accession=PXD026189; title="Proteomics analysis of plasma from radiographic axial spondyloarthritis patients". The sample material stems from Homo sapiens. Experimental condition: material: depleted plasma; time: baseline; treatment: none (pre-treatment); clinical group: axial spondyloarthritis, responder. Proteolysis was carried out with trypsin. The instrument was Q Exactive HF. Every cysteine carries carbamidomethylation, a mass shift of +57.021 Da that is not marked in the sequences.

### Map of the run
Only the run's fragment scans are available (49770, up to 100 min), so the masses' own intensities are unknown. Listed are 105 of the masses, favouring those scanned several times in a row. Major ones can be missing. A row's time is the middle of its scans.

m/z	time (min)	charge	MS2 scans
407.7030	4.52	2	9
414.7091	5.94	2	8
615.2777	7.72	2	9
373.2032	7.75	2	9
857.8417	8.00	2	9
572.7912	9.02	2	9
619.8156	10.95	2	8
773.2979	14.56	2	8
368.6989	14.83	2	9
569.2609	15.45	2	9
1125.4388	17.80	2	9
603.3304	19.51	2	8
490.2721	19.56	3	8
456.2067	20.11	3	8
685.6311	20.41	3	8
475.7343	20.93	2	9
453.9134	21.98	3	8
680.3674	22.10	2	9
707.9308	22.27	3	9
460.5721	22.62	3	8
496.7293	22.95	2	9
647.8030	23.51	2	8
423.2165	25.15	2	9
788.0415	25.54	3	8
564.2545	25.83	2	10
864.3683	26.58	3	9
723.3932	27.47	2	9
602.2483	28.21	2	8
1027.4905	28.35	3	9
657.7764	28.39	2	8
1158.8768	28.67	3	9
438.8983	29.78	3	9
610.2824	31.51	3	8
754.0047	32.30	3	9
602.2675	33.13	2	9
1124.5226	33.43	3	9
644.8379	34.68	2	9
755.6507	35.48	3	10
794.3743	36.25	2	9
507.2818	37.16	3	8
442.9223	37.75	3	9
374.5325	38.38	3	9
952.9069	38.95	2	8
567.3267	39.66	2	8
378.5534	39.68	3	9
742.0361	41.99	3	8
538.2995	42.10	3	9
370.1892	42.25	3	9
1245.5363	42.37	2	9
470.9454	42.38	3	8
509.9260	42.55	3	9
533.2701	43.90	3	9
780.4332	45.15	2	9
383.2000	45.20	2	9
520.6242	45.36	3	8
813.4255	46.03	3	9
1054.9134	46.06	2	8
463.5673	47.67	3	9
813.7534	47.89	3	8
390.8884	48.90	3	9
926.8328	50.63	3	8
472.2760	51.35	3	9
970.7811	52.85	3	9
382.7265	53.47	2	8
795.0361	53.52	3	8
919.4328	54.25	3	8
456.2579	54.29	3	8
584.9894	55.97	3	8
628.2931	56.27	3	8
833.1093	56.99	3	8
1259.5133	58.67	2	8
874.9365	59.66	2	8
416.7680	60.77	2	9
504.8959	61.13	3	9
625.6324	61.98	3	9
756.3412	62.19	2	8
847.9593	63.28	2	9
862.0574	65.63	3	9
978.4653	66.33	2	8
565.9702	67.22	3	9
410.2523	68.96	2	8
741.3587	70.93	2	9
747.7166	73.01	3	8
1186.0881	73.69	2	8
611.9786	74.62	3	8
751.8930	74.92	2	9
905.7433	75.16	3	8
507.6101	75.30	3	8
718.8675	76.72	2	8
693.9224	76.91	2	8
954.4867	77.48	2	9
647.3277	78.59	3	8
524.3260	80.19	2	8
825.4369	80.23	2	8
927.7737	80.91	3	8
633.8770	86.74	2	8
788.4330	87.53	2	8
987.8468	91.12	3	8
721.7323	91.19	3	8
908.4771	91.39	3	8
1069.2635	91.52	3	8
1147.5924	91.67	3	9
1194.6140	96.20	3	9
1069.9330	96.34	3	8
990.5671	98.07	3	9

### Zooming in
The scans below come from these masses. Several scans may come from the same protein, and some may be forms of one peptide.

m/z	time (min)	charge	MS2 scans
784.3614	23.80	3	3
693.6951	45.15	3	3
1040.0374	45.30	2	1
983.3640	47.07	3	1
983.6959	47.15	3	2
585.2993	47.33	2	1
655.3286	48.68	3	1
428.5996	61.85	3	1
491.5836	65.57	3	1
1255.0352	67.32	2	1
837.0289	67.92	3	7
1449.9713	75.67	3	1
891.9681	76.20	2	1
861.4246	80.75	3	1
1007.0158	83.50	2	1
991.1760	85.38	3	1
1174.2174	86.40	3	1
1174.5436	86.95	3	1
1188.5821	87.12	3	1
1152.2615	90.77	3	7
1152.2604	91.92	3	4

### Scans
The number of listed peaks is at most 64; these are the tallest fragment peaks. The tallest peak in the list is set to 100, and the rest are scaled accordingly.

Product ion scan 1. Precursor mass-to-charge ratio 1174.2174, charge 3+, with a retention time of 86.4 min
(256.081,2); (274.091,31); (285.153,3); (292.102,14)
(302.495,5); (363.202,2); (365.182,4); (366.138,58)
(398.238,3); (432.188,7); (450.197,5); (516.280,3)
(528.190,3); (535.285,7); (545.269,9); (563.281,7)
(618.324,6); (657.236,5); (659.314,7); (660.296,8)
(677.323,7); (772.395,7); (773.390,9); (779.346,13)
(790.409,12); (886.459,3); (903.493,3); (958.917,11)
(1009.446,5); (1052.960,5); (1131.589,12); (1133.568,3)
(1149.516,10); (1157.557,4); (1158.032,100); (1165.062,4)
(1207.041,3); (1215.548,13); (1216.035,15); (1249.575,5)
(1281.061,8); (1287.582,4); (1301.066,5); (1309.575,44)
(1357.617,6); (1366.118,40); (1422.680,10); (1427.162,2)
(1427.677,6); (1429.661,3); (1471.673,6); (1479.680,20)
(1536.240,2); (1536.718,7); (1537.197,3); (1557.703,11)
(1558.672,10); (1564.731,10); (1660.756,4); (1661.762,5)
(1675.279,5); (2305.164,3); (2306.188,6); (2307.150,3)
Fragment matches:
- 779.346: y12(2+)
- 958.917: y15(2+)
- 1009.446: y16(2+)
- 1052.960: y17(2+)
- 1158.032: y19(2+)
- 1215.548: y20(2+)
- 1281.061: y21(2+)
- 1309.575: y22(2+)
- 1366.118: y23(2+)
- 1479.680: y25(2+)
- 1564.731: y27(2+)
- 450.197: b5
- 563.281: b6
- 677.323: b7
- 790.409: b8
- 903.493: b9
- 1149.516: y9-H2O
- 1207.041: y20-NH3(2+)
- 1301.066: y22-NH3(2+)
- 432.188: b5-H2O
- 545.269: b6-H2O
- 659.314: b7-H2O
- 660.296: b7-NH3
- 772.395: b8-H2O
- 773.390: b8-NH3
- 886.459: b9-NH3
- 535.285: a6
- 285.153: internal-GIN
- 398.238: internal-GINI
Candidate sequences:
* TAGYGINILGMDPLSTPFDNEFYNGLCNRDR	0.90

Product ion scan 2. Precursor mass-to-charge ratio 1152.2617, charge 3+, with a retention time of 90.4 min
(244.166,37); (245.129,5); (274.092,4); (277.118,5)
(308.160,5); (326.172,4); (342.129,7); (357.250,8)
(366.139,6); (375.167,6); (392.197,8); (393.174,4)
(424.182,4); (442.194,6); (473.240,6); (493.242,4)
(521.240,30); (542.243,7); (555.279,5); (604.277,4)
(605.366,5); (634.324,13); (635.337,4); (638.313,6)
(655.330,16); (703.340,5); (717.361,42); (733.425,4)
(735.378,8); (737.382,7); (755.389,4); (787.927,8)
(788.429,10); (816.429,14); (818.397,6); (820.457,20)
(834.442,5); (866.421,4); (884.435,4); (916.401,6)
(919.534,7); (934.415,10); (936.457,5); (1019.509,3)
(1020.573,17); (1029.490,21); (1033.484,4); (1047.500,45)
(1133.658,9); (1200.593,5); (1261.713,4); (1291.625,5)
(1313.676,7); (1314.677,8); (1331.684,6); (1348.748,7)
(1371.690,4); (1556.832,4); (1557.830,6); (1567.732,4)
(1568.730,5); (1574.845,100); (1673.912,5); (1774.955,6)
Fragment matches: no ion series assigned
Candidate sequences: not identified

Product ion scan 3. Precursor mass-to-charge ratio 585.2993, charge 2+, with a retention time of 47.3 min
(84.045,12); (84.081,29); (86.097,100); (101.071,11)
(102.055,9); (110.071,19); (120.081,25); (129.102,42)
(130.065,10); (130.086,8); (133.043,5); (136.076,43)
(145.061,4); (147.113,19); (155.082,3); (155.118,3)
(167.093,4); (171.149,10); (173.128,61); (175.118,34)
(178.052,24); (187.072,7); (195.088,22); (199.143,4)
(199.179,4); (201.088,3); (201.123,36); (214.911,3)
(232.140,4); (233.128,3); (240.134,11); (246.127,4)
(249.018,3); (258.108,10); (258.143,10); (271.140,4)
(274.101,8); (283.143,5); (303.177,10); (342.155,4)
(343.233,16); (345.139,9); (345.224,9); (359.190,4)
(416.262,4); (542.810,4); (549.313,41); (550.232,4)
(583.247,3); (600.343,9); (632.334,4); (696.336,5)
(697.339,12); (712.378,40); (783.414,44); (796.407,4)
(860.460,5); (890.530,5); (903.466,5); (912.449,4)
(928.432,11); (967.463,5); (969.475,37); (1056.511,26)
Fragment matches:
- 175.118: y1
- 345.224: y3
- 549.313: y5
- 712.378: y6
- 783.414: y7
- 912.449: y8
- 969.475: y9
- 1056.511: y10
- 201.123: b2
- 258.143: b3
- 240.134: b3-H2O
- 173.128: a2
- 145.061: internal-SG
- 187.072: internal-GE
- 201.088: internal-EA
- 258.108: internal-GEA
- 274.101: internal-SGE
- 345.139: internal-SGEA
- 84.045: immonium E-H2O
- 86.097: immonium L/I
- 102.055: immonium E
- 120.081: immonium F
- 136.076: immonium Y
Candidate sequences:
* LSGEAYGFVAR	0.99

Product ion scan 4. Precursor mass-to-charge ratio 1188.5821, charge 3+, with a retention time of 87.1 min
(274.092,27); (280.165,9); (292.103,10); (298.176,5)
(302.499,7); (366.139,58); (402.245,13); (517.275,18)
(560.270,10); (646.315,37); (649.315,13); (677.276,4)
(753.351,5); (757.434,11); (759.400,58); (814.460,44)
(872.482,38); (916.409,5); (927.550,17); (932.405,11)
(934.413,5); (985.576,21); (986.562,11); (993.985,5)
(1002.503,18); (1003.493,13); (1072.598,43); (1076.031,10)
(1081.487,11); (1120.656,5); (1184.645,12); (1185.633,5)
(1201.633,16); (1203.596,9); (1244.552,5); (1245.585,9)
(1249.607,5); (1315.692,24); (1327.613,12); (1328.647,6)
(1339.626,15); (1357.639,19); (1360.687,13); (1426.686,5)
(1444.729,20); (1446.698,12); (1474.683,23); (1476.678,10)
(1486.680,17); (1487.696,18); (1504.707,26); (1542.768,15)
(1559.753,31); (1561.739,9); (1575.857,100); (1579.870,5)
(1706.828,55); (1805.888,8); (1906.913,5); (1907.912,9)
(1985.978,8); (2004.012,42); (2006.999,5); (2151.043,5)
Fragment matches: no ion series assigned
Candidate sequences: unassigned

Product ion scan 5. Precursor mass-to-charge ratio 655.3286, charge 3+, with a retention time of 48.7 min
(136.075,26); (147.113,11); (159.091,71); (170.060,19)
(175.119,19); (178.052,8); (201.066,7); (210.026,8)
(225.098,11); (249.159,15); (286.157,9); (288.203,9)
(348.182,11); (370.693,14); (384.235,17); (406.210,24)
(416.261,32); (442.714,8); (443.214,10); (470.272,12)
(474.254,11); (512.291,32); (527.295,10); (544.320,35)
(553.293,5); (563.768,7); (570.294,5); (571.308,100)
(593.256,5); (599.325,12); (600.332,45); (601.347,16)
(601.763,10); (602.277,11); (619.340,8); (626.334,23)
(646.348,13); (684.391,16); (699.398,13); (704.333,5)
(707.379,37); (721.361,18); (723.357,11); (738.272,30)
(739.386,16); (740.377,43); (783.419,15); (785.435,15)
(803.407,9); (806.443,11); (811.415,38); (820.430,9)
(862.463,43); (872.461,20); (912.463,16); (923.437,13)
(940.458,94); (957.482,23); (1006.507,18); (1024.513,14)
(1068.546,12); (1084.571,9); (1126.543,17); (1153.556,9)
Fragment matches:
- 175.119: y1
- 288.203: y2
- 416.261: y4
- 544.320: y5
- 707.379: y6
- 806.443: y7
- 1024.513: y8
- 1153.556: y9
- 384.235: b3
- 512.291: b4
- 626.334: b5
- 740.377: b6
- 370.693: b6(2+)
- 811.415: b7
- 406.210: b7(2+)
- 940.458: b8
- 527.295: y5-NH3
- 723.357: b6-NH3
- 923.437: b8-NH3
- 783.419: a7
- 912.463: a8
- 136.075: immonium Y
- 159.091: immonium W
Candidate sequences:
* RNLQNNAEW(diox)VYQGAIR	0.75

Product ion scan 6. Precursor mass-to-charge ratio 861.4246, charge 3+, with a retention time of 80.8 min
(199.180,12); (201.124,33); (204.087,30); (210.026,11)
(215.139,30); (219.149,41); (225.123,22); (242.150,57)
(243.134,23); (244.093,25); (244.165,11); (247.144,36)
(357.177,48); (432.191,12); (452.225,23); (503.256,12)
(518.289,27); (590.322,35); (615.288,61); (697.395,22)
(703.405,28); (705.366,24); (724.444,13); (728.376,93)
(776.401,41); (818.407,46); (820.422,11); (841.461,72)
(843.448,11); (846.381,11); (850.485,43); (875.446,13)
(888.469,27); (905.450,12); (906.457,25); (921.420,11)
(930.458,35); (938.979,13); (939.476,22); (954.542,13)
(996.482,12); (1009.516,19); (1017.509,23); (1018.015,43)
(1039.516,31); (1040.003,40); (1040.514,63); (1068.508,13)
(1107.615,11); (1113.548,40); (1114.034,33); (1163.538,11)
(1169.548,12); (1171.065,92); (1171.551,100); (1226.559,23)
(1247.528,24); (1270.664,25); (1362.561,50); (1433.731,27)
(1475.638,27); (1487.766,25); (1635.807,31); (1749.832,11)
Fragment matches:
- 590.322: y5
- 703.405: y6
- 850.485: y7
- 1107.615: y9
- 1270.664: y10
- 1433.731: y11
- 1635.807: y13
- 818.407: y13(2+)
- 938.979: y15(2+)
- 996.482: y16(2+)
- 1040.003: y17(2+)
- 1113.548: y18(2+)
- 1171.065: y19(2+)
- 242.150: b2
- 357.177: b3
- 1475.638: b12
- 930.458: y15-NH3(2+)
- 1226.559: y20-NH3(2+)
- 225.123: b2-NH3
- 939.476: y15(2+) 13C
Candidate sequences:
* LQDFSDQLSDYYEKFIAESKR	0.90

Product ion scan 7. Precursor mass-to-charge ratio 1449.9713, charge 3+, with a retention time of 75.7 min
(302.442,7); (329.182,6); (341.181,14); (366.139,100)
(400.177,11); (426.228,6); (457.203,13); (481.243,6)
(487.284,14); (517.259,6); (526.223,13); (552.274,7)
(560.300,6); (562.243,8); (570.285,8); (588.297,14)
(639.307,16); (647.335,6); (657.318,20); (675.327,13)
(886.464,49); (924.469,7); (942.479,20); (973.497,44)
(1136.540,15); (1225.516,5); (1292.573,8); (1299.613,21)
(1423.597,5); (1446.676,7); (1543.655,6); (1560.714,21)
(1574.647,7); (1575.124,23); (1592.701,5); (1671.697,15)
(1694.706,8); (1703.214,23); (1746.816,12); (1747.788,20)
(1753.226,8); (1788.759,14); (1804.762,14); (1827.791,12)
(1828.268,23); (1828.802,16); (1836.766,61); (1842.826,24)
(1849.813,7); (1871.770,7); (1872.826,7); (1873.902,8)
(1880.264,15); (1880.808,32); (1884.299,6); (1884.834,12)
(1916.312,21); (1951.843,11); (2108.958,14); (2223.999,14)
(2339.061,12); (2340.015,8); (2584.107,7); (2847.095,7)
Fragment matches:
- 487.284: y4
- 886.464: y8
- 973.497: y9
- 1136.540: y10
- 1299.613: y11
- 1446.676: y12
- 1747.788: y14
- 2340.015: y19
- 2584.107: y21
- 1292.573: y21(2+)
- 1423.597: y23(2+)
- 1575.124: y26(2+)
- 1753.226: y30(2+)
- 1788.759: y31(2+)
- 1880.808: y33(2+)
- 1916.312: y34(2+)
- 1951.843: y35(2+)
- 517.259: b6
- 588.297: b7
- 675.327: b8
- 942.479: b11
- 1694.706: y29-H2O(2+)
- 1828.268: y32-H2O(2+)
- 1828.802: y32-NH3(2+)
- 1871.770: y33-H2O(2+)
- 341.181: b4-H2O
- 570.285: b7-H2O
- 657.318: b8-H2O
- 924.469: b11-H2O
- 560.300: a7
- 647.335: a8
- 329.182: internal-AVGT
Candidate sequences:
* GISTSAASPAVGTVGMDM(ox)DEDDDFSKWN(deam)FYYSPQSSPDKK	0.30
* GISTSAASPAVGTVGM(ox)DMDEDDDFSKWN(deam)FYYSPQSSPDKK	0.10
Too few site-determining ions to place the modification firmly.

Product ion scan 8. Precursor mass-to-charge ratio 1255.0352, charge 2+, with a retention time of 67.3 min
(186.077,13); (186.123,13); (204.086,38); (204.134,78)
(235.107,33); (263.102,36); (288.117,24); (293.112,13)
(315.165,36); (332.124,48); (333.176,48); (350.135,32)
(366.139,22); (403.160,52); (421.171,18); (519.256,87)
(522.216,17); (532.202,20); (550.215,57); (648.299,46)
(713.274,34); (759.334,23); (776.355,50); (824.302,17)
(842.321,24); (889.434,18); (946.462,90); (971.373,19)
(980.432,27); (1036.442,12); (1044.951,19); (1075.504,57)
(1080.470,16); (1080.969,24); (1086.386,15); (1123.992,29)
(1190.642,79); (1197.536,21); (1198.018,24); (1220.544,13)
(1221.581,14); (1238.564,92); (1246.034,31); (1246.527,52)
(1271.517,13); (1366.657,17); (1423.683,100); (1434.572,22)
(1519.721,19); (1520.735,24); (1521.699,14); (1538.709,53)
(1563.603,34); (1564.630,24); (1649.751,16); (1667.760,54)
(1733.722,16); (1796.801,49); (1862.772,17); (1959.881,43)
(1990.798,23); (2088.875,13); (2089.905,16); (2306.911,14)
Fragment matches:
- 204.134: y2
- 333.176: y3
- 519.256: y4
- 648.299: y5
- 776.355: y6
- 889.434: y7
- 946.462: y8
- 1075.504: y9
- 1238.564: y10
- 1366.657: y11
- 1423.683: y12
- 1538.709: y13
- 1667.760: y14
- 1796.801: y15
- 1959.881: y16
- 980.432: y16(2+)
- 2088.875: y17
- 1044.951: y17(2+)
- 1080.470: y18(2+)
- 1123.992: y19(2+)
- 1197.536: y20(2+)
- 263.102: b2
- 350.135: b3
- 421.171: b4
- 550.215: b5
- 713.274: b6
- 842.321: b7
- 971.373: b8
- 1086.386: b9
- 1271.517: b11
- 1434.572: b12
- 1563.603: b13
- 1733.722: b15
- 1990.798: b17
- 186.123: y2-H2O
- 315.165: y3-H2O
- 759.334: y6-NH3
- 1220.544: y10-H2O
- 1521.699: y13-NH3
- 1649.751: y14-H2O
- 1036.442: y17-NH3(2+)
- 332.124: b3-H2O
- 403.160: b4-H2O
- 532.202: b5-H2O
- 824.302: b7-H2O
- 235.107: a2
- 522.216: a5
- 1246.034: precursor-H2O(2+)
- 1246.527: precursor-NH3(2+)
- 288.117: internal-SAE
- 293.112: internal-EY
- 1080.969: y18(2+) 13C
Candidate sequences:
* DFSAEYEEDGKYEGLQEWEGK	0.99

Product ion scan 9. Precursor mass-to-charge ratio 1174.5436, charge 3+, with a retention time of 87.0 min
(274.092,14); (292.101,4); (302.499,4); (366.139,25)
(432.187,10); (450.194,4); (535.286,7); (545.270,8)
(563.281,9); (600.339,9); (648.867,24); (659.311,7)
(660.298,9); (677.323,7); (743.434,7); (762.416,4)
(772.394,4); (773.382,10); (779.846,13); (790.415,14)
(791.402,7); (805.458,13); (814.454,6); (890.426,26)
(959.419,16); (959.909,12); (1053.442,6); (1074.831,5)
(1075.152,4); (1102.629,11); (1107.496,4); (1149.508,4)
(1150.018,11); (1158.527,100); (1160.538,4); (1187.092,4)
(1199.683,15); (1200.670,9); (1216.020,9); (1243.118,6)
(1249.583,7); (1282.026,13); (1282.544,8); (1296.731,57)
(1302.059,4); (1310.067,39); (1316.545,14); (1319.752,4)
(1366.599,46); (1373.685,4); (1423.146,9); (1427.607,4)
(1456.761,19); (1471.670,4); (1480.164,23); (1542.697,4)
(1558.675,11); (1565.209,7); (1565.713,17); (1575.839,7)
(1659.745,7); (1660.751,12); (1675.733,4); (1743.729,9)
Compared with scan 1, this peptide measures about 0.98 Da heavier. The peaks in common include that scan's b5, b6, b7 and b8. Shifted by that mass, divided by the ion's charge: scan 1's y12(2+) to 779.846, y15(2+) to 959.419, y17(2+) to 1053.442, y19(2+) to 1158.527, y20(2+) to 1216.020.
Fragment matches:
- 890.426: y7
- 1558.675: y12
- 779.846: y12(2+)
- 959.419: y15(2+)
- 1053.442: y17(2+)
- 1158.527: y19(2+)
- 1216.020: y20(2+)
- 1310.067: y22(2+)
- 1366.599: y23(2+)
- 1423.146: y24(2+)
- 1480.164: y25(2+)
- 1565.209: y27(2+)
- 450.194: b5
- 563.281: b6
- 677.323: b7
- 790.415: b8
- 1427.607: y11-NH3
- 1149.508: y19-H2O(2+)
- 1150.018: y19-NH3(2+)
- 1471.670: y25-NH3(2+)
- 432.187: b5-H2O
- 545.270: b6-H2O
- 659.311: b7-H2O
- 660.298: b7-NH3
- 772.394: b8-H2O
- 773.382: b8-NH3
- 535.286: a6
- 762.416: a8
- 1565.713: y27(2+) 13C
Candidate sequences:
* TAGYGINILGMDPLSTPFDNEFYN(deam)GLCNRDR	0.80

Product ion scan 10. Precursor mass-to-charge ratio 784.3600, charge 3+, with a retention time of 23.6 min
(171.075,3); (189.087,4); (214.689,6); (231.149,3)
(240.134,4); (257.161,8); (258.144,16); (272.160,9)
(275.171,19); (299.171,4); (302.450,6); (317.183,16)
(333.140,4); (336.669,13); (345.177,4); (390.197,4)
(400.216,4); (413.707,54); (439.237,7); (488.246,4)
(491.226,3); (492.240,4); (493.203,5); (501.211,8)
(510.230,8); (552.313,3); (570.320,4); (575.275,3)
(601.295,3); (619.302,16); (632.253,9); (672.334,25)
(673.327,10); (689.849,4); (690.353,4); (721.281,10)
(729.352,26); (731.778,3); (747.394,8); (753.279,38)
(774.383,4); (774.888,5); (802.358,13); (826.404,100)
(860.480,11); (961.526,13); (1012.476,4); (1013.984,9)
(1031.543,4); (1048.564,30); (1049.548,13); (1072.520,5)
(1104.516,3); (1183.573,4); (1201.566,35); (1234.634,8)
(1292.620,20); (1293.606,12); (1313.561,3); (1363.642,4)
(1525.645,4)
Fragment matches: no ion series assigned
Candidate sequences: no reliable match
Seems to contain ions of: STGSWSTLKTQDQK, charge 2, m/z 783.89; its peaks: b2 189.087, y2 275.171, b4 333.140, y3 390.197, y5 619.302, y7 860.480, y8 961.526, y9 1048.564, b12 1292.620

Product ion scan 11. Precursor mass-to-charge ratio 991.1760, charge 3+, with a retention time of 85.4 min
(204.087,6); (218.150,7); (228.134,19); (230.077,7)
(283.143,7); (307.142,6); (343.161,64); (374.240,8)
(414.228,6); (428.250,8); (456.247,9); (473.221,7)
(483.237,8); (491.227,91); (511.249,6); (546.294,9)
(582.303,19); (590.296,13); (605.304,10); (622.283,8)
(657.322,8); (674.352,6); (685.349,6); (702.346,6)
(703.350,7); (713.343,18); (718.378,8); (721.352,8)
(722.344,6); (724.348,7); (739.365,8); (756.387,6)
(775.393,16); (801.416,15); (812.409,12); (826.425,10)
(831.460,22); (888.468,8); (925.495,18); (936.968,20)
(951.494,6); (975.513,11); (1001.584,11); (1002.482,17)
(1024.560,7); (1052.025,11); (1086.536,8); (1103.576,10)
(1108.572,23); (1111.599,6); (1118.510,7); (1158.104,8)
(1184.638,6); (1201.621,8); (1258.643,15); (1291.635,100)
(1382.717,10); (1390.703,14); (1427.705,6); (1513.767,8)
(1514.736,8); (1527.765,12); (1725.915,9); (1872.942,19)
Fragment matches:
- 307.142: y2
- 491.227: y4
- 590.296: y5
- 1291.635: y11
- 1390.703: y12
- 1527.765: y13
- 1872.942: y16
- 936.968: y16(2+)
- 1002.482: y17(2+)
- 1052.025: y18(2+)
- 1108.572: y19(2+)
- 1158.104: y20(2+)
- 1201.621: y21(2+)
- 1258.643: y22(2+)
- 228.134: b2
- 343.161: b3
- 456.247: b4
- 657.322: b6
- 756.387: b7
- 473.221: y4-H2O
- 739.365: b7-NH3
- 428.250: a4
- 230.077: internal-ND
- 483.237: internal-PTFH
- 582.303: internal-PTFHV
- 702.346: internal-PFTDLQ
Candidate sequences:
* LNDLNSVLVMPTFHVPFTDLQVPSCK	0.99

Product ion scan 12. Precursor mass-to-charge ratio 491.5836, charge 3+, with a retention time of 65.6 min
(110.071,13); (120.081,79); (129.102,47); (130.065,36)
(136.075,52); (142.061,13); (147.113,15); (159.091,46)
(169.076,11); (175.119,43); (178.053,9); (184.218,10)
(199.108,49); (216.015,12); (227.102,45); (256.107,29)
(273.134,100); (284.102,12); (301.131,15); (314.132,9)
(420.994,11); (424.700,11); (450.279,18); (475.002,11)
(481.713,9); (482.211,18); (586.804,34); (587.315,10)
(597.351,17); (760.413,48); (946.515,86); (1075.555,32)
Fragment matches:
- 175.119: y1
- 450.279: y3
- 597.351: y4
- 760.413: y5
- 946.515: y7
- 1075.555: y8
- 586.804: y9(2+)
- 301.131: b2
- 284.102: b2-NH3
- 273.134: a2
- 199.108: internal-PE-CO
- 227.102: internal-PE
- 314.132: internal-PES
- 120.081: immonium F
- 136.075: immonium Y
- 159.091: immonium W
Candidate sequences:
* NWPESVYFFKR	0.99

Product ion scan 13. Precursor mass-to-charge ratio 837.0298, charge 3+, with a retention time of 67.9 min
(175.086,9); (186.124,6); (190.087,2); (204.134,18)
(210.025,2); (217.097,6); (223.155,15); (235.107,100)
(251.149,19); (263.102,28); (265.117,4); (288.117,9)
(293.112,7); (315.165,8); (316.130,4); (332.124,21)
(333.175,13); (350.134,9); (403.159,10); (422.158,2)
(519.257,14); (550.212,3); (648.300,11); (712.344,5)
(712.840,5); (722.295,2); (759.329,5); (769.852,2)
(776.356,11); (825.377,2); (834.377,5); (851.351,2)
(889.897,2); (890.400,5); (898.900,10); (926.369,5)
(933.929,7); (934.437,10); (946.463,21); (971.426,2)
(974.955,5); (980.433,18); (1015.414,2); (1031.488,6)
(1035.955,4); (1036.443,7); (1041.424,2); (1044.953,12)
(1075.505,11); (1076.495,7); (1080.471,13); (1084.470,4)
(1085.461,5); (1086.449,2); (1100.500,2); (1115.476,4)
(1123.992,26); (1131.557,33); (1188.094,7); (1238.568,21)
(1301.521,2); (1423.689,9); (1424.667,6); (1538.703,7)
Same neutral mass as scan 8, at another charge. The peaks in common include that scan's y9, y10, y12, y13, y16(2+), y17(2+), y18(2+) and y19(2+).
Fragment matches:
- 204.134: y2
- 333.175: y3
- 519.257: y4
- 648.300: y5
- 776.356: y6
- 946.463: y8
- 1075.505: y9
- 1238.568: y10
- 1423.689: y12
- 712.344: y12(2+)
- 1538.703: y13
- 769.852: y13(2+)
- 834.377: y14(2+)
- 898.900: y15(2+)
- 980.433: y16(2+)
- 1044.953: y17(2+)
- 1080.471: y18(2+)
- 1123.992: y19(2+)
- 263.102: b2
- 350.134: b3
- 550.212: b5
- 186.124: y2-H2O
- 315.165: y3-H2O
- 759.329: y6-NH3
- 825.377: y14-H2O(2+)
- 889.897: y15-H2O(2+)
- 971.426: y16-H2O(2+)
- 1035.955: y17-H2O(2+)
- 1036.443: y17-NH3(2+)
- 1115.476: y19-NH3(2+)
- 332.124: b3-H2O
- 403.159: b4-H2O
- 235.107: a2
- 265.117: internal-EY-CO
- 288.117: internal-SAE
- 293.112: internal-EY
- 316.130: internal-EW
- 422.158: internal-EYE
- 712.840: y12(2+) 13C
- 890.400: y15-H2O(2+) 13C
Candidate sequences:
* DFSAEYEEDGKYEGLQEWEGK	0.99

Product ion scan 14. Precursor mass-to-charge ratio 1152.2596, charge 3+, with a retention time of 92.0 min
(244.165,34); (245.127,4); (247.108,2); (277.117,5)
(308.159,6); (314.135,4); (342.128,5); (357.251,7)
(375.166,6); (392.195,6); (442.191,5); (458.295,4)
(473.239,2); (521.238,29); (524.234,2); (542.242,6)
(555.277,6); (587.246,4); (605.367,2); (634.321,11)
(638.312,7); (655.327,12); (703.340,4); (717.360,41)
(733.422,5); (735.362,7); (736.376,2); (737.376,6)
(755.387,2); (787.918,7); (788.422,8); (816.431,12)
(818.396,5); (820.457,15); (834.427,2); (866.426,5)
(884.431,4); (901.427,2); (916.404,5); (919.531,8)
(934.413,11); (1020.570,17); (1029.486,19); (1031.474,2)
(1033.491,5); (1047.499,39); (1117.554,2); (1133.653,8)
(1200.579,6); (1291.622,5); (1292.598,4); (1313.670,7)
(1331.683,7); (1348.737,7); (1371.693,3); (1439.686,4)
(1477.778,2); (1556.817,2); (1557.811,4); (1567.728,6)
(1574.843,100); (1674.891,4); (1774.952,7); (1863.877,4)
Fragment matches:
- 244.165: y2
- 357.251: y3
- 458.295: y4
- 605.367: y5
- 733.422: y6
- 820.457: y7
- 919.531: y8
- 1020.570: y9
- 1133.653: y10
- 1348.737: y12
- 1477.778: y13
- 1574.843: y14
- 787.918: y14(2+)
- 1774.952: y16
- 934.413: b8
- 1047.499: b9
- 1291.622: b11
- 1567.728: b13
- 1556.817: y14-H2O
- 1557.811: y14-NH3
- 587.246: b5-H2O
- 916.404: b8-H2O
- 1029.486: b9-H2O
- 1863.877: b16-NH3
- 245.127: internal-PF
- 277.117: internal-FE
- 314.135: internal-PES
- 392.195: internal-PFF
- 442.191: internal-SQPE
- 521.238: internal-PFFE
- 555.277: internal-PESQL
- 634.321: internal-PFFEI
- 788.422: y14(2+) 13C
Candidate sequences:
* YSQPED(me)SLIPFFEITVPESQLTVSQFTLPK	0.40
* YSQPE(me)DSLIPFFEITVPESQLTVSQFTLPK	0.05
Too few site-determining ions to place the modification firmly.

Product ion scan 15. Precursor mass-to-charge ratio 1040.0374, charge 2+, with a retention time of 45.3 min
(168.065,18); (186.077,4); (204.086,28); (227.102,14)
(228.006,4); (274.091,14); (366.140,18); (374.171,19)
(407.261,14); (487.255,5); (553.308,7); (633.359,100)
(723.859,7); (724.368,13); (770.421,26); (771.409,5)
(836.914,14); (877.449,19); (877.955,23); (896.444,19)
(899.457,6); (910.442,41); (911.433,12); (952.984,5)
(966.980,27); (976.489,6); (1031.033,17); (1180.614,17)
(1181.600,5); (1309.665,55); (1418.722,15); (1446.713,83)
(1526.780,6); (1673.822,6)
Fragment matches:
- 407.261: y3
- 633.359: y5
- 770.421: y6
- 899.457: y7
- 1526.780: y13
- 877.449: y15(2+)
- 553.308: b5
- 1180.614: b11
- 1309.665: b12
- 1446.713: b13
- 723.859: b13(2+)
- 836.914: b15(2+)
- 910.442: b16(2+)
- 966.980: b17(2+)
- 1418.722: a13
- 1031.033: precursor-H2O(2+)
- 227.102: internal-PE
- 374.171: internal-PEF
- 487.255: internal-PEFL
- 877.955: y15(2+) 13C
Candidate sequences:
* VPEARPNSMVVEHPEFLK	0.90

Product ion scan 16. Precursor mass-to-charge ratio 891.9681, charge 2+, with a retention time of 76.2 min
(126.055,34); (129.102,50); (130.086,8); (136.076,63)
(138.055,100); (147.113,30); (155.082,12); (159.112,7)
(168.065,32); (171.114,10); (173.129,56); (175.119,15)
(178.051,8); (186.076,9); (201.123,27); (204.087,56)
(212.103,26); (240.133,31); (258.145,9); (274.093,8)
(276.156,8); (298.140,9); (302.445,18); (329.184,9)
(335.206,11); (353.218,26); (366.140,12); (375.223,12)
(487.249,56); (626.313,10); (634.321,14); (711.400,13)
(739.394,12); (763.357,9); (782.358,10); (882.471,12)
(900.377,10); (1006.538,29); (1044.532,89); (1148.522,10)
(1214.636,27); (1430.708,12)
Fragment matches:
- 147.113: y1
- 276.156: y2
- 487.249: y4
- 634.321: y5
- 763.357: y6
- 1044.532: y9
- 1214.636: y11
- 1430.708: y13
- 240.133: b2
- 353.218: b3
- 626.313: b6
- 739.394: b7
- 129.102: y1-H2O
- 130.086: y1-NH3
- 258.145: y2-H2O
- 335.206: b3-H2O
- 711.400: a7
Candidate sequences:
* (pyro)-QKISEGLPALEFPNEK	0.99

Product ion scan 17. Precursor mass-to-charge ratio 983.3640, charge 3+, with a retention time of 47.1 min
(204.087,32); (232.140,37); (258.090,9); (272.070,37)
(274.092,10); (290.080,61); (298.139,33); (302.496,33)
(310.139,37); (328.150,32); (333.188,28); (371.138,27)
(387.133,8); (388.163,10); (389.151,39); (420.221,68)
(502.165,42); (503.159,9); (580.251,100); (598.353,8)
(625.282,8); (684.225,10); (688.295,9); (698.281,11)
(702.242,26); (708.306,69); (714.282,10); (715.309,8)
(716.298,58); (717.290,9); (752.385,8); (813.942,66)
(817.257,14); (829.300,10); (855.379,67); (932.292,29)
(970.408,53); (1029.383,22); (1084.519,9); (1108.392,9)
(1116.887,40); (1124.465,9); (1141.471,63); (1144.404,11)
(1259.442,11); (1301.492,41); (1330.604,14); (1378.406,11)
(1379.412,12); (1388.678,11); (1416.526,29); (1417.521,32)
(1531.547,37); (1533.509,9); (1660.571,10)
Fragment matches:
- 232.140: y2
- 333.188: y3
- 420.221: y4
- 580.251: y5
- 708.306: y6
- 855.379: y7
- 970.408: y8
- 1141.471: y10
- 1301.492: y11
- 1416.526: y12
- 1531.547: y13
- 1660.571: y14
- 1116.887: y19(2+)
- 290.080: b2
- 389.151: b3
- 716.298: b6
- 1417.521: b12
- 1108.392: y19-NH3(2+)
- 272.070: b2-H2O
- 371.138: b3-H2O
- 698.281: b6-H2O
- 688.295: a6
- 258.090: internal-PC
- 310.139: internal-PTE-H2O
- 328.150: internal-PTE
- 387.133: internal-EPC
- 702.242: internal-PCEDAE
Candidate sequences:
* Q(deam)CVPTEPCEDAEDDCGNDFQCSTGR	0.99

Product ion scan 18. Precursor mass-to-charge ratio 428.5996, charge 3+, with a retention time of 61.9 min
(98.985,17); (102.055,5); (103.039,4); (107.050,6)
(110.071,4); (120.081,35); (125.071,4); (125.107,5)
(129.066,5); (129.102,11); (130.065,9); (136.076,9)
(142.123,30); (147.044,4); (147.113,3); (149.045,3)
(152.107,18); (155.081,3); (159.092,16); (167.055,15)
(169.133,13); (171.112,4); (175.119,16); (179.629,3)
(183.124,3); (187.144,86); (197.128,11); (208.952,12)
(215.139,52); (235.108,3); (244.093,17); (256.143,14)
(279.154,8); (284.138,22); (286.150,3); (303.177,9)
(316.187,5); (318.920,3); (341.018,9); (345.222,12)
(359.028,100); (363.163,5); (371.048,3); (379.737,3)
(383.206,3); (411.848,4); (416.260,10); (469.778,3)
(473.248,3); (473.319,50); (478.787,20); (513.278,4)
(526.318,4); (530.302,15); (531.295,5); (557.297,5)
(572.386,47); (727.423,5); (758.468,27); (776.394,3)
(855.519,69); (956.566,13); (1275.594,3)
Fragment matches:
- 147.113: y1
- 473.319: y4
- 572.386: y5
- 758.468: y6
- 379.737: y6(2+)
- 855.519: y7
- 956.566: y8
- 478.787: y8(2+)
- 215.139: b2
- 526.318: b5
- 129.102: y1-H2O
- 469.778: y8-H2O(2+)
- 197.128: b2-H2O
- 187.144: a2
- 171.112: internal-GL
- 256.143: internal-PW-CO
- 284.138: internal-PW
- 316.187: internal-TLT
- 383.206: internal-PWV
- 159.092: immonium W
Candidate sequences:
* LTLTPWVGLRK	0.99

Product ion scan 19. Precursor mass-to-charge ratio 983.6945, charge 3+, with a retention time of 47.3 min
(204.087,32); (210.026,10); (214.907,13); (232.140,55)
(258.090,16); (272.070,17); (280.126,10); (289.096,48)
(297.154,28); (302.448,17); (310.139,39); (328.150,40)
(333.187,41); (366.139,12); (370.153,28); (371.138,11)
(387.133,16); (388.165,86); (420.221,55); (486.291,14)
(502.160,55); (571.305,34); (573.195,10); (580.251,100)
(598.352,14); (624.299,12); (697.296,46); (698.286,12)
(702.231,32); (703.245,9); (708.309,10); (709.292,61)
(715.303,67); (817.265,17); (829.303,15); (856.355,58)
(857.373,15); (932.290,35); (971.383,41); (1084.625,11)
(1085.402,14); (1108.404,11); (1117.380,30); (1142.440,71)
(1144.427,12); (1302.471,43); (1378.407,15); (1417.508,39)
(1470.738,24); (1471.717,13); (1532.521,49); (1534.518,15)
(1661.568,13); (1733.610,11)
Fragment matches:
- 232.140: y2
- 333.187: y3
- 420.221: y4
- 580.251: y5
- 709.292: y6
- 856.355: y7
- 971.383: y8
- 1142.440: y10
- 1302.471: y11
- 1417.508: y12
- 1532.521: y13
- 1661.568: y14
- 1117.380: y19(2+)
- 289.096: b2
- 388.165: b3
- 715.303: b6
- 272.070: b2-NH3
- 370.153: b3-H2O
- 371.138: b3-NH3
- 697.296: b6-H2O
- 698.286: b6-NH3
- 258.090: internal-PC
- 310.139: internal-PTE-H2O
- 328.150: internal-PTE
- 387.133: internal-EPC
- 502.160: internal-PCED
- 573.195: internal-PCEDA
Candidate sequences:
* QCVPTEPCEDAEDDCGNDFQ(deam)CSTGR with an M+1 precursor	0.90

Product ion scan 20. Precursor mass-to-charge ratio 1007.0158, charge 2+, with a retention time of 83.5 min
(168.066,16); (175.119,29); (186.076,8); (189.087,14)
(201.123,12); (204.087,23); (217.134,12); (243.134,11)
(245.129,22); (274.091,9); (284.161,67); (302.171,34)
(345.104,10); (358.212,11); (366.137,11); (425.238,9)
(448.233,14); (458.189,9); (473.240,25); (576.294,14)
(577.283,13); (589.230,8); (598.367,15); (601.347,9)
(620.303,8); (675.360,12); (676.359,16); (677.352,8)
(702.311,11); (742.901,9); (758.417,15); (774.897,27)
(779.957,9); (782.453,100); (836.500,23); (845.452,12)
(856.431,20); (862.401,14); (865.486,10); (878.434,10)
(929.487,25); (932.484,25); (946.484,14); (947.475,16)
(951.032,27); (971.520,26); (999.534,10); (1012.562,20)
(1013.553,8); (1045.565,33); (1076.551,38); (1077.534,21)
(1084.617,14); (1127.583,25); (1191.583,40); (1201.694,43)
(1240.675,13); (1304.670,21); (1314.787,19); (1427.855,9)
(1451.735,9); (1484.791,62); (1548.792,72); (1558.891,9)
Fragment matches:
- 175.119: y1
- 598.367: y5
- 782.453: y7
- 929.487: y8
- 1076.551: y9
- 1191.583: y10
- 1304.670: y11
- 1451.735: y12
- 1548.792: y13
- 774.897: y13(2+)
- 856.431: y14(2+)
- 189.087: b2
- 302.171: b3
- 865.486: y8-CH4SO
- 1012.562: y9-CH4SO
- 1127.583: y10-CH4SO
- 1240.675: y11-CH4SO
- 1484.791: y13-CH4SO
- 742.901: y13-CH4SO(2+)
- 947.475: y16-H2O(2+)
- 284.161: b3-H2O
- 201.123: internal-SI
- 217.134: internal-PF-CO
- 245.129: internal-PF
- 358.212: internal-PFL
- 473.240: internal-PFLD
Candidate sequences:
* TSIYPFLDFM(ox)PSPQVVR	0.99
Looks chimeric with: ELISLVEDVSSNYDGCCEGDVVQCIR, charge 3, m/z 1006.12; its peaks: b2 243.134, y3 448.233, y4 576.294, y5 675.360, y8 946.484

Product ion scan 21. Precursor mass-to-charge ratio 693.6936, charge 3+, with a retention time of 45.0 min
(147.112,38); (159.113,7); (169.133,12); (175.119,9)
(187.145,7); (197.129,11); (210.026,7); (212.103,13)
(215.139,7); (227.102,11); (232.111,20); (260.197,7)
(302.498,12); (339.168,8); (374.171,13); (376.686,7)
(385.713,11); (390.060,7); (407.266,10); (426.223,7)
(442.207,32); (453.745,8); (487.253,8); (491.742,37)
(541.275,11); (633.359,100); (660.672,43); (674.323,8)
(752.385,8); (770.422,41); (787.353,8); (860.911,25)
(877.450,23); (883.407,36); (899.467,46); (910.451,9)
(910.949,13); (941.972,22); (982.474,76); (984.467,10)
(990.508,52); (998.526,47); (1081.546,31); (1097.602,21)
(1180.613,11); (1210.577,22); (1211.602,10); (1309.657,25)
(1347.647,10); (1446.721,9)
Same neutral mass as scan 15, in a different charge state and at about the same time. The peaks in common include scan 15's b12, b13, b16(2+), y3, y5, y6, y7 and y15(2+).
Fragment matches:
- 147.112: y1
- 260.197: y2
- 407.266: y3
- 633.359: y5
- 770.422: y6
- 385.713: y6(2+)
- 899.467: y7
- 998.526: y8
- 1097.602: y9
- 877.450: y15(2+)
- 941.972: y16(2+)
- 990.508: y17(2+)
- 660.672: y17(3+)
- 197.129: b2
- 426.223: b8(2+)
- 982.474: b9
- 491.742: b9(2+)
- 1081.546: b10
- 541.275: b10(2+)
- 1180.613: b11
- 1309.657: b12
- 1446.721: b13
- 910.451: b16(2+)
- 1211.602: y10-NH3
- 169.133: a2
- 212.103: internal-PN
- 227.102: internal-PE
- 374.171: internal-PEF
- 487.253: internal-PEFL
- 910.949: b16(2+) 13C
Candidate sequences:
* VPEARPNSMVVEHPEFLK	0.99

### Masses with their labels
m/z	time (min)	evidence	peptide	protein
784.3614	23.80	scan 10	not assigned	-
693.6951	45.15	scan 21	VPEARPNSMVVEHPEFLK	GSN
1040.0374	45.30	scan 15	VPEARPNSMVVEHPEFLK	GSN
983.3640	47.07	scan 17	Q(deam)CVPTEPCEDAEDDCGNDFQCSTGR	C9
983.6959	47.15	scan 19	QCVPTEPCEDAEDDCGNDFQ(deam)CSTGR with an M+1 precursor	C9
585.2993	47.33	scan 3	LSGEAYGFVAR	VWF
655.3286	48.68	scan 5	RNLQNNAEW(diox)VYQGAIR (uncertain)	APOB, if the peptide is right
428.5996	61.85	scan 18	LTLTPWVGLRK	ATRN
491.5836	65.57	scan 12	NWPESVYFFKR	PRG4
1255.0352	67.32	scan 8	DFSAEYEEDGKYEGLQEWEGK	APOB
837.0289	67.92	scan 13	DFSAEYEEDGKYEGLQEWEGK	APOB
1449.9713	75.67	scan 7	GISTSAASPAVGTVGMDM(ox)DEDDDFSKWN(deam)FYYSPQSSPDKK (only a guess)	APOB, if the peptide is right
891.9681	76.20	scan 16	(pyro)-QKISEGLPALEFPNEK	C9
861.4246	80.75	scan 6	LQDFSDQLSDYYEKFIAESKR	APOB
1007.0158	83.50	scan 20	TSIYPFLDFM(ox)PSPQVVR	BTD
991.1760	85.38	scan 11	LNDLNSVLVMPTFHVPFTDLQVPSCK	APOB
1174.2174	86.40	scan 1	TAGYGINILGMDPLSTPFDNEFYNGLCNRDR	C9
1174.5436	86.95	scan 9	TAGYGINILGMDPLSTPFDNEFYN(deam)GLCNRDR (uncertain)	C9, if the peptide is right
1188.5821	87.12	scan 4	not assigned	-
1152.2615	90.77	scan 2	not assigned	-
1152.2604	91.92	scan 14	YSQPED(me)SLIPFFEITVPESQLTVSQFTLPK (only a guess)	APOB, if the peptide is right

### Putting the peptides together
- Scans 1, 16, 17 and 19: 3 peptides of Complement component C9 (C9, P02748). These scans cover residues 87-111, 155-185 and 544-559 of its 559 residues. Scan 9 may belong here too.
- Scans 6, 8, 11 and 13: 3 peptides of Apolipoprotein B-100 (APOB, P04114). These scans cover residues 3737-3762, 3953-3973 and 4499-4519 of its 4563 residues. Scans 5, 7 and 14 may belong here too.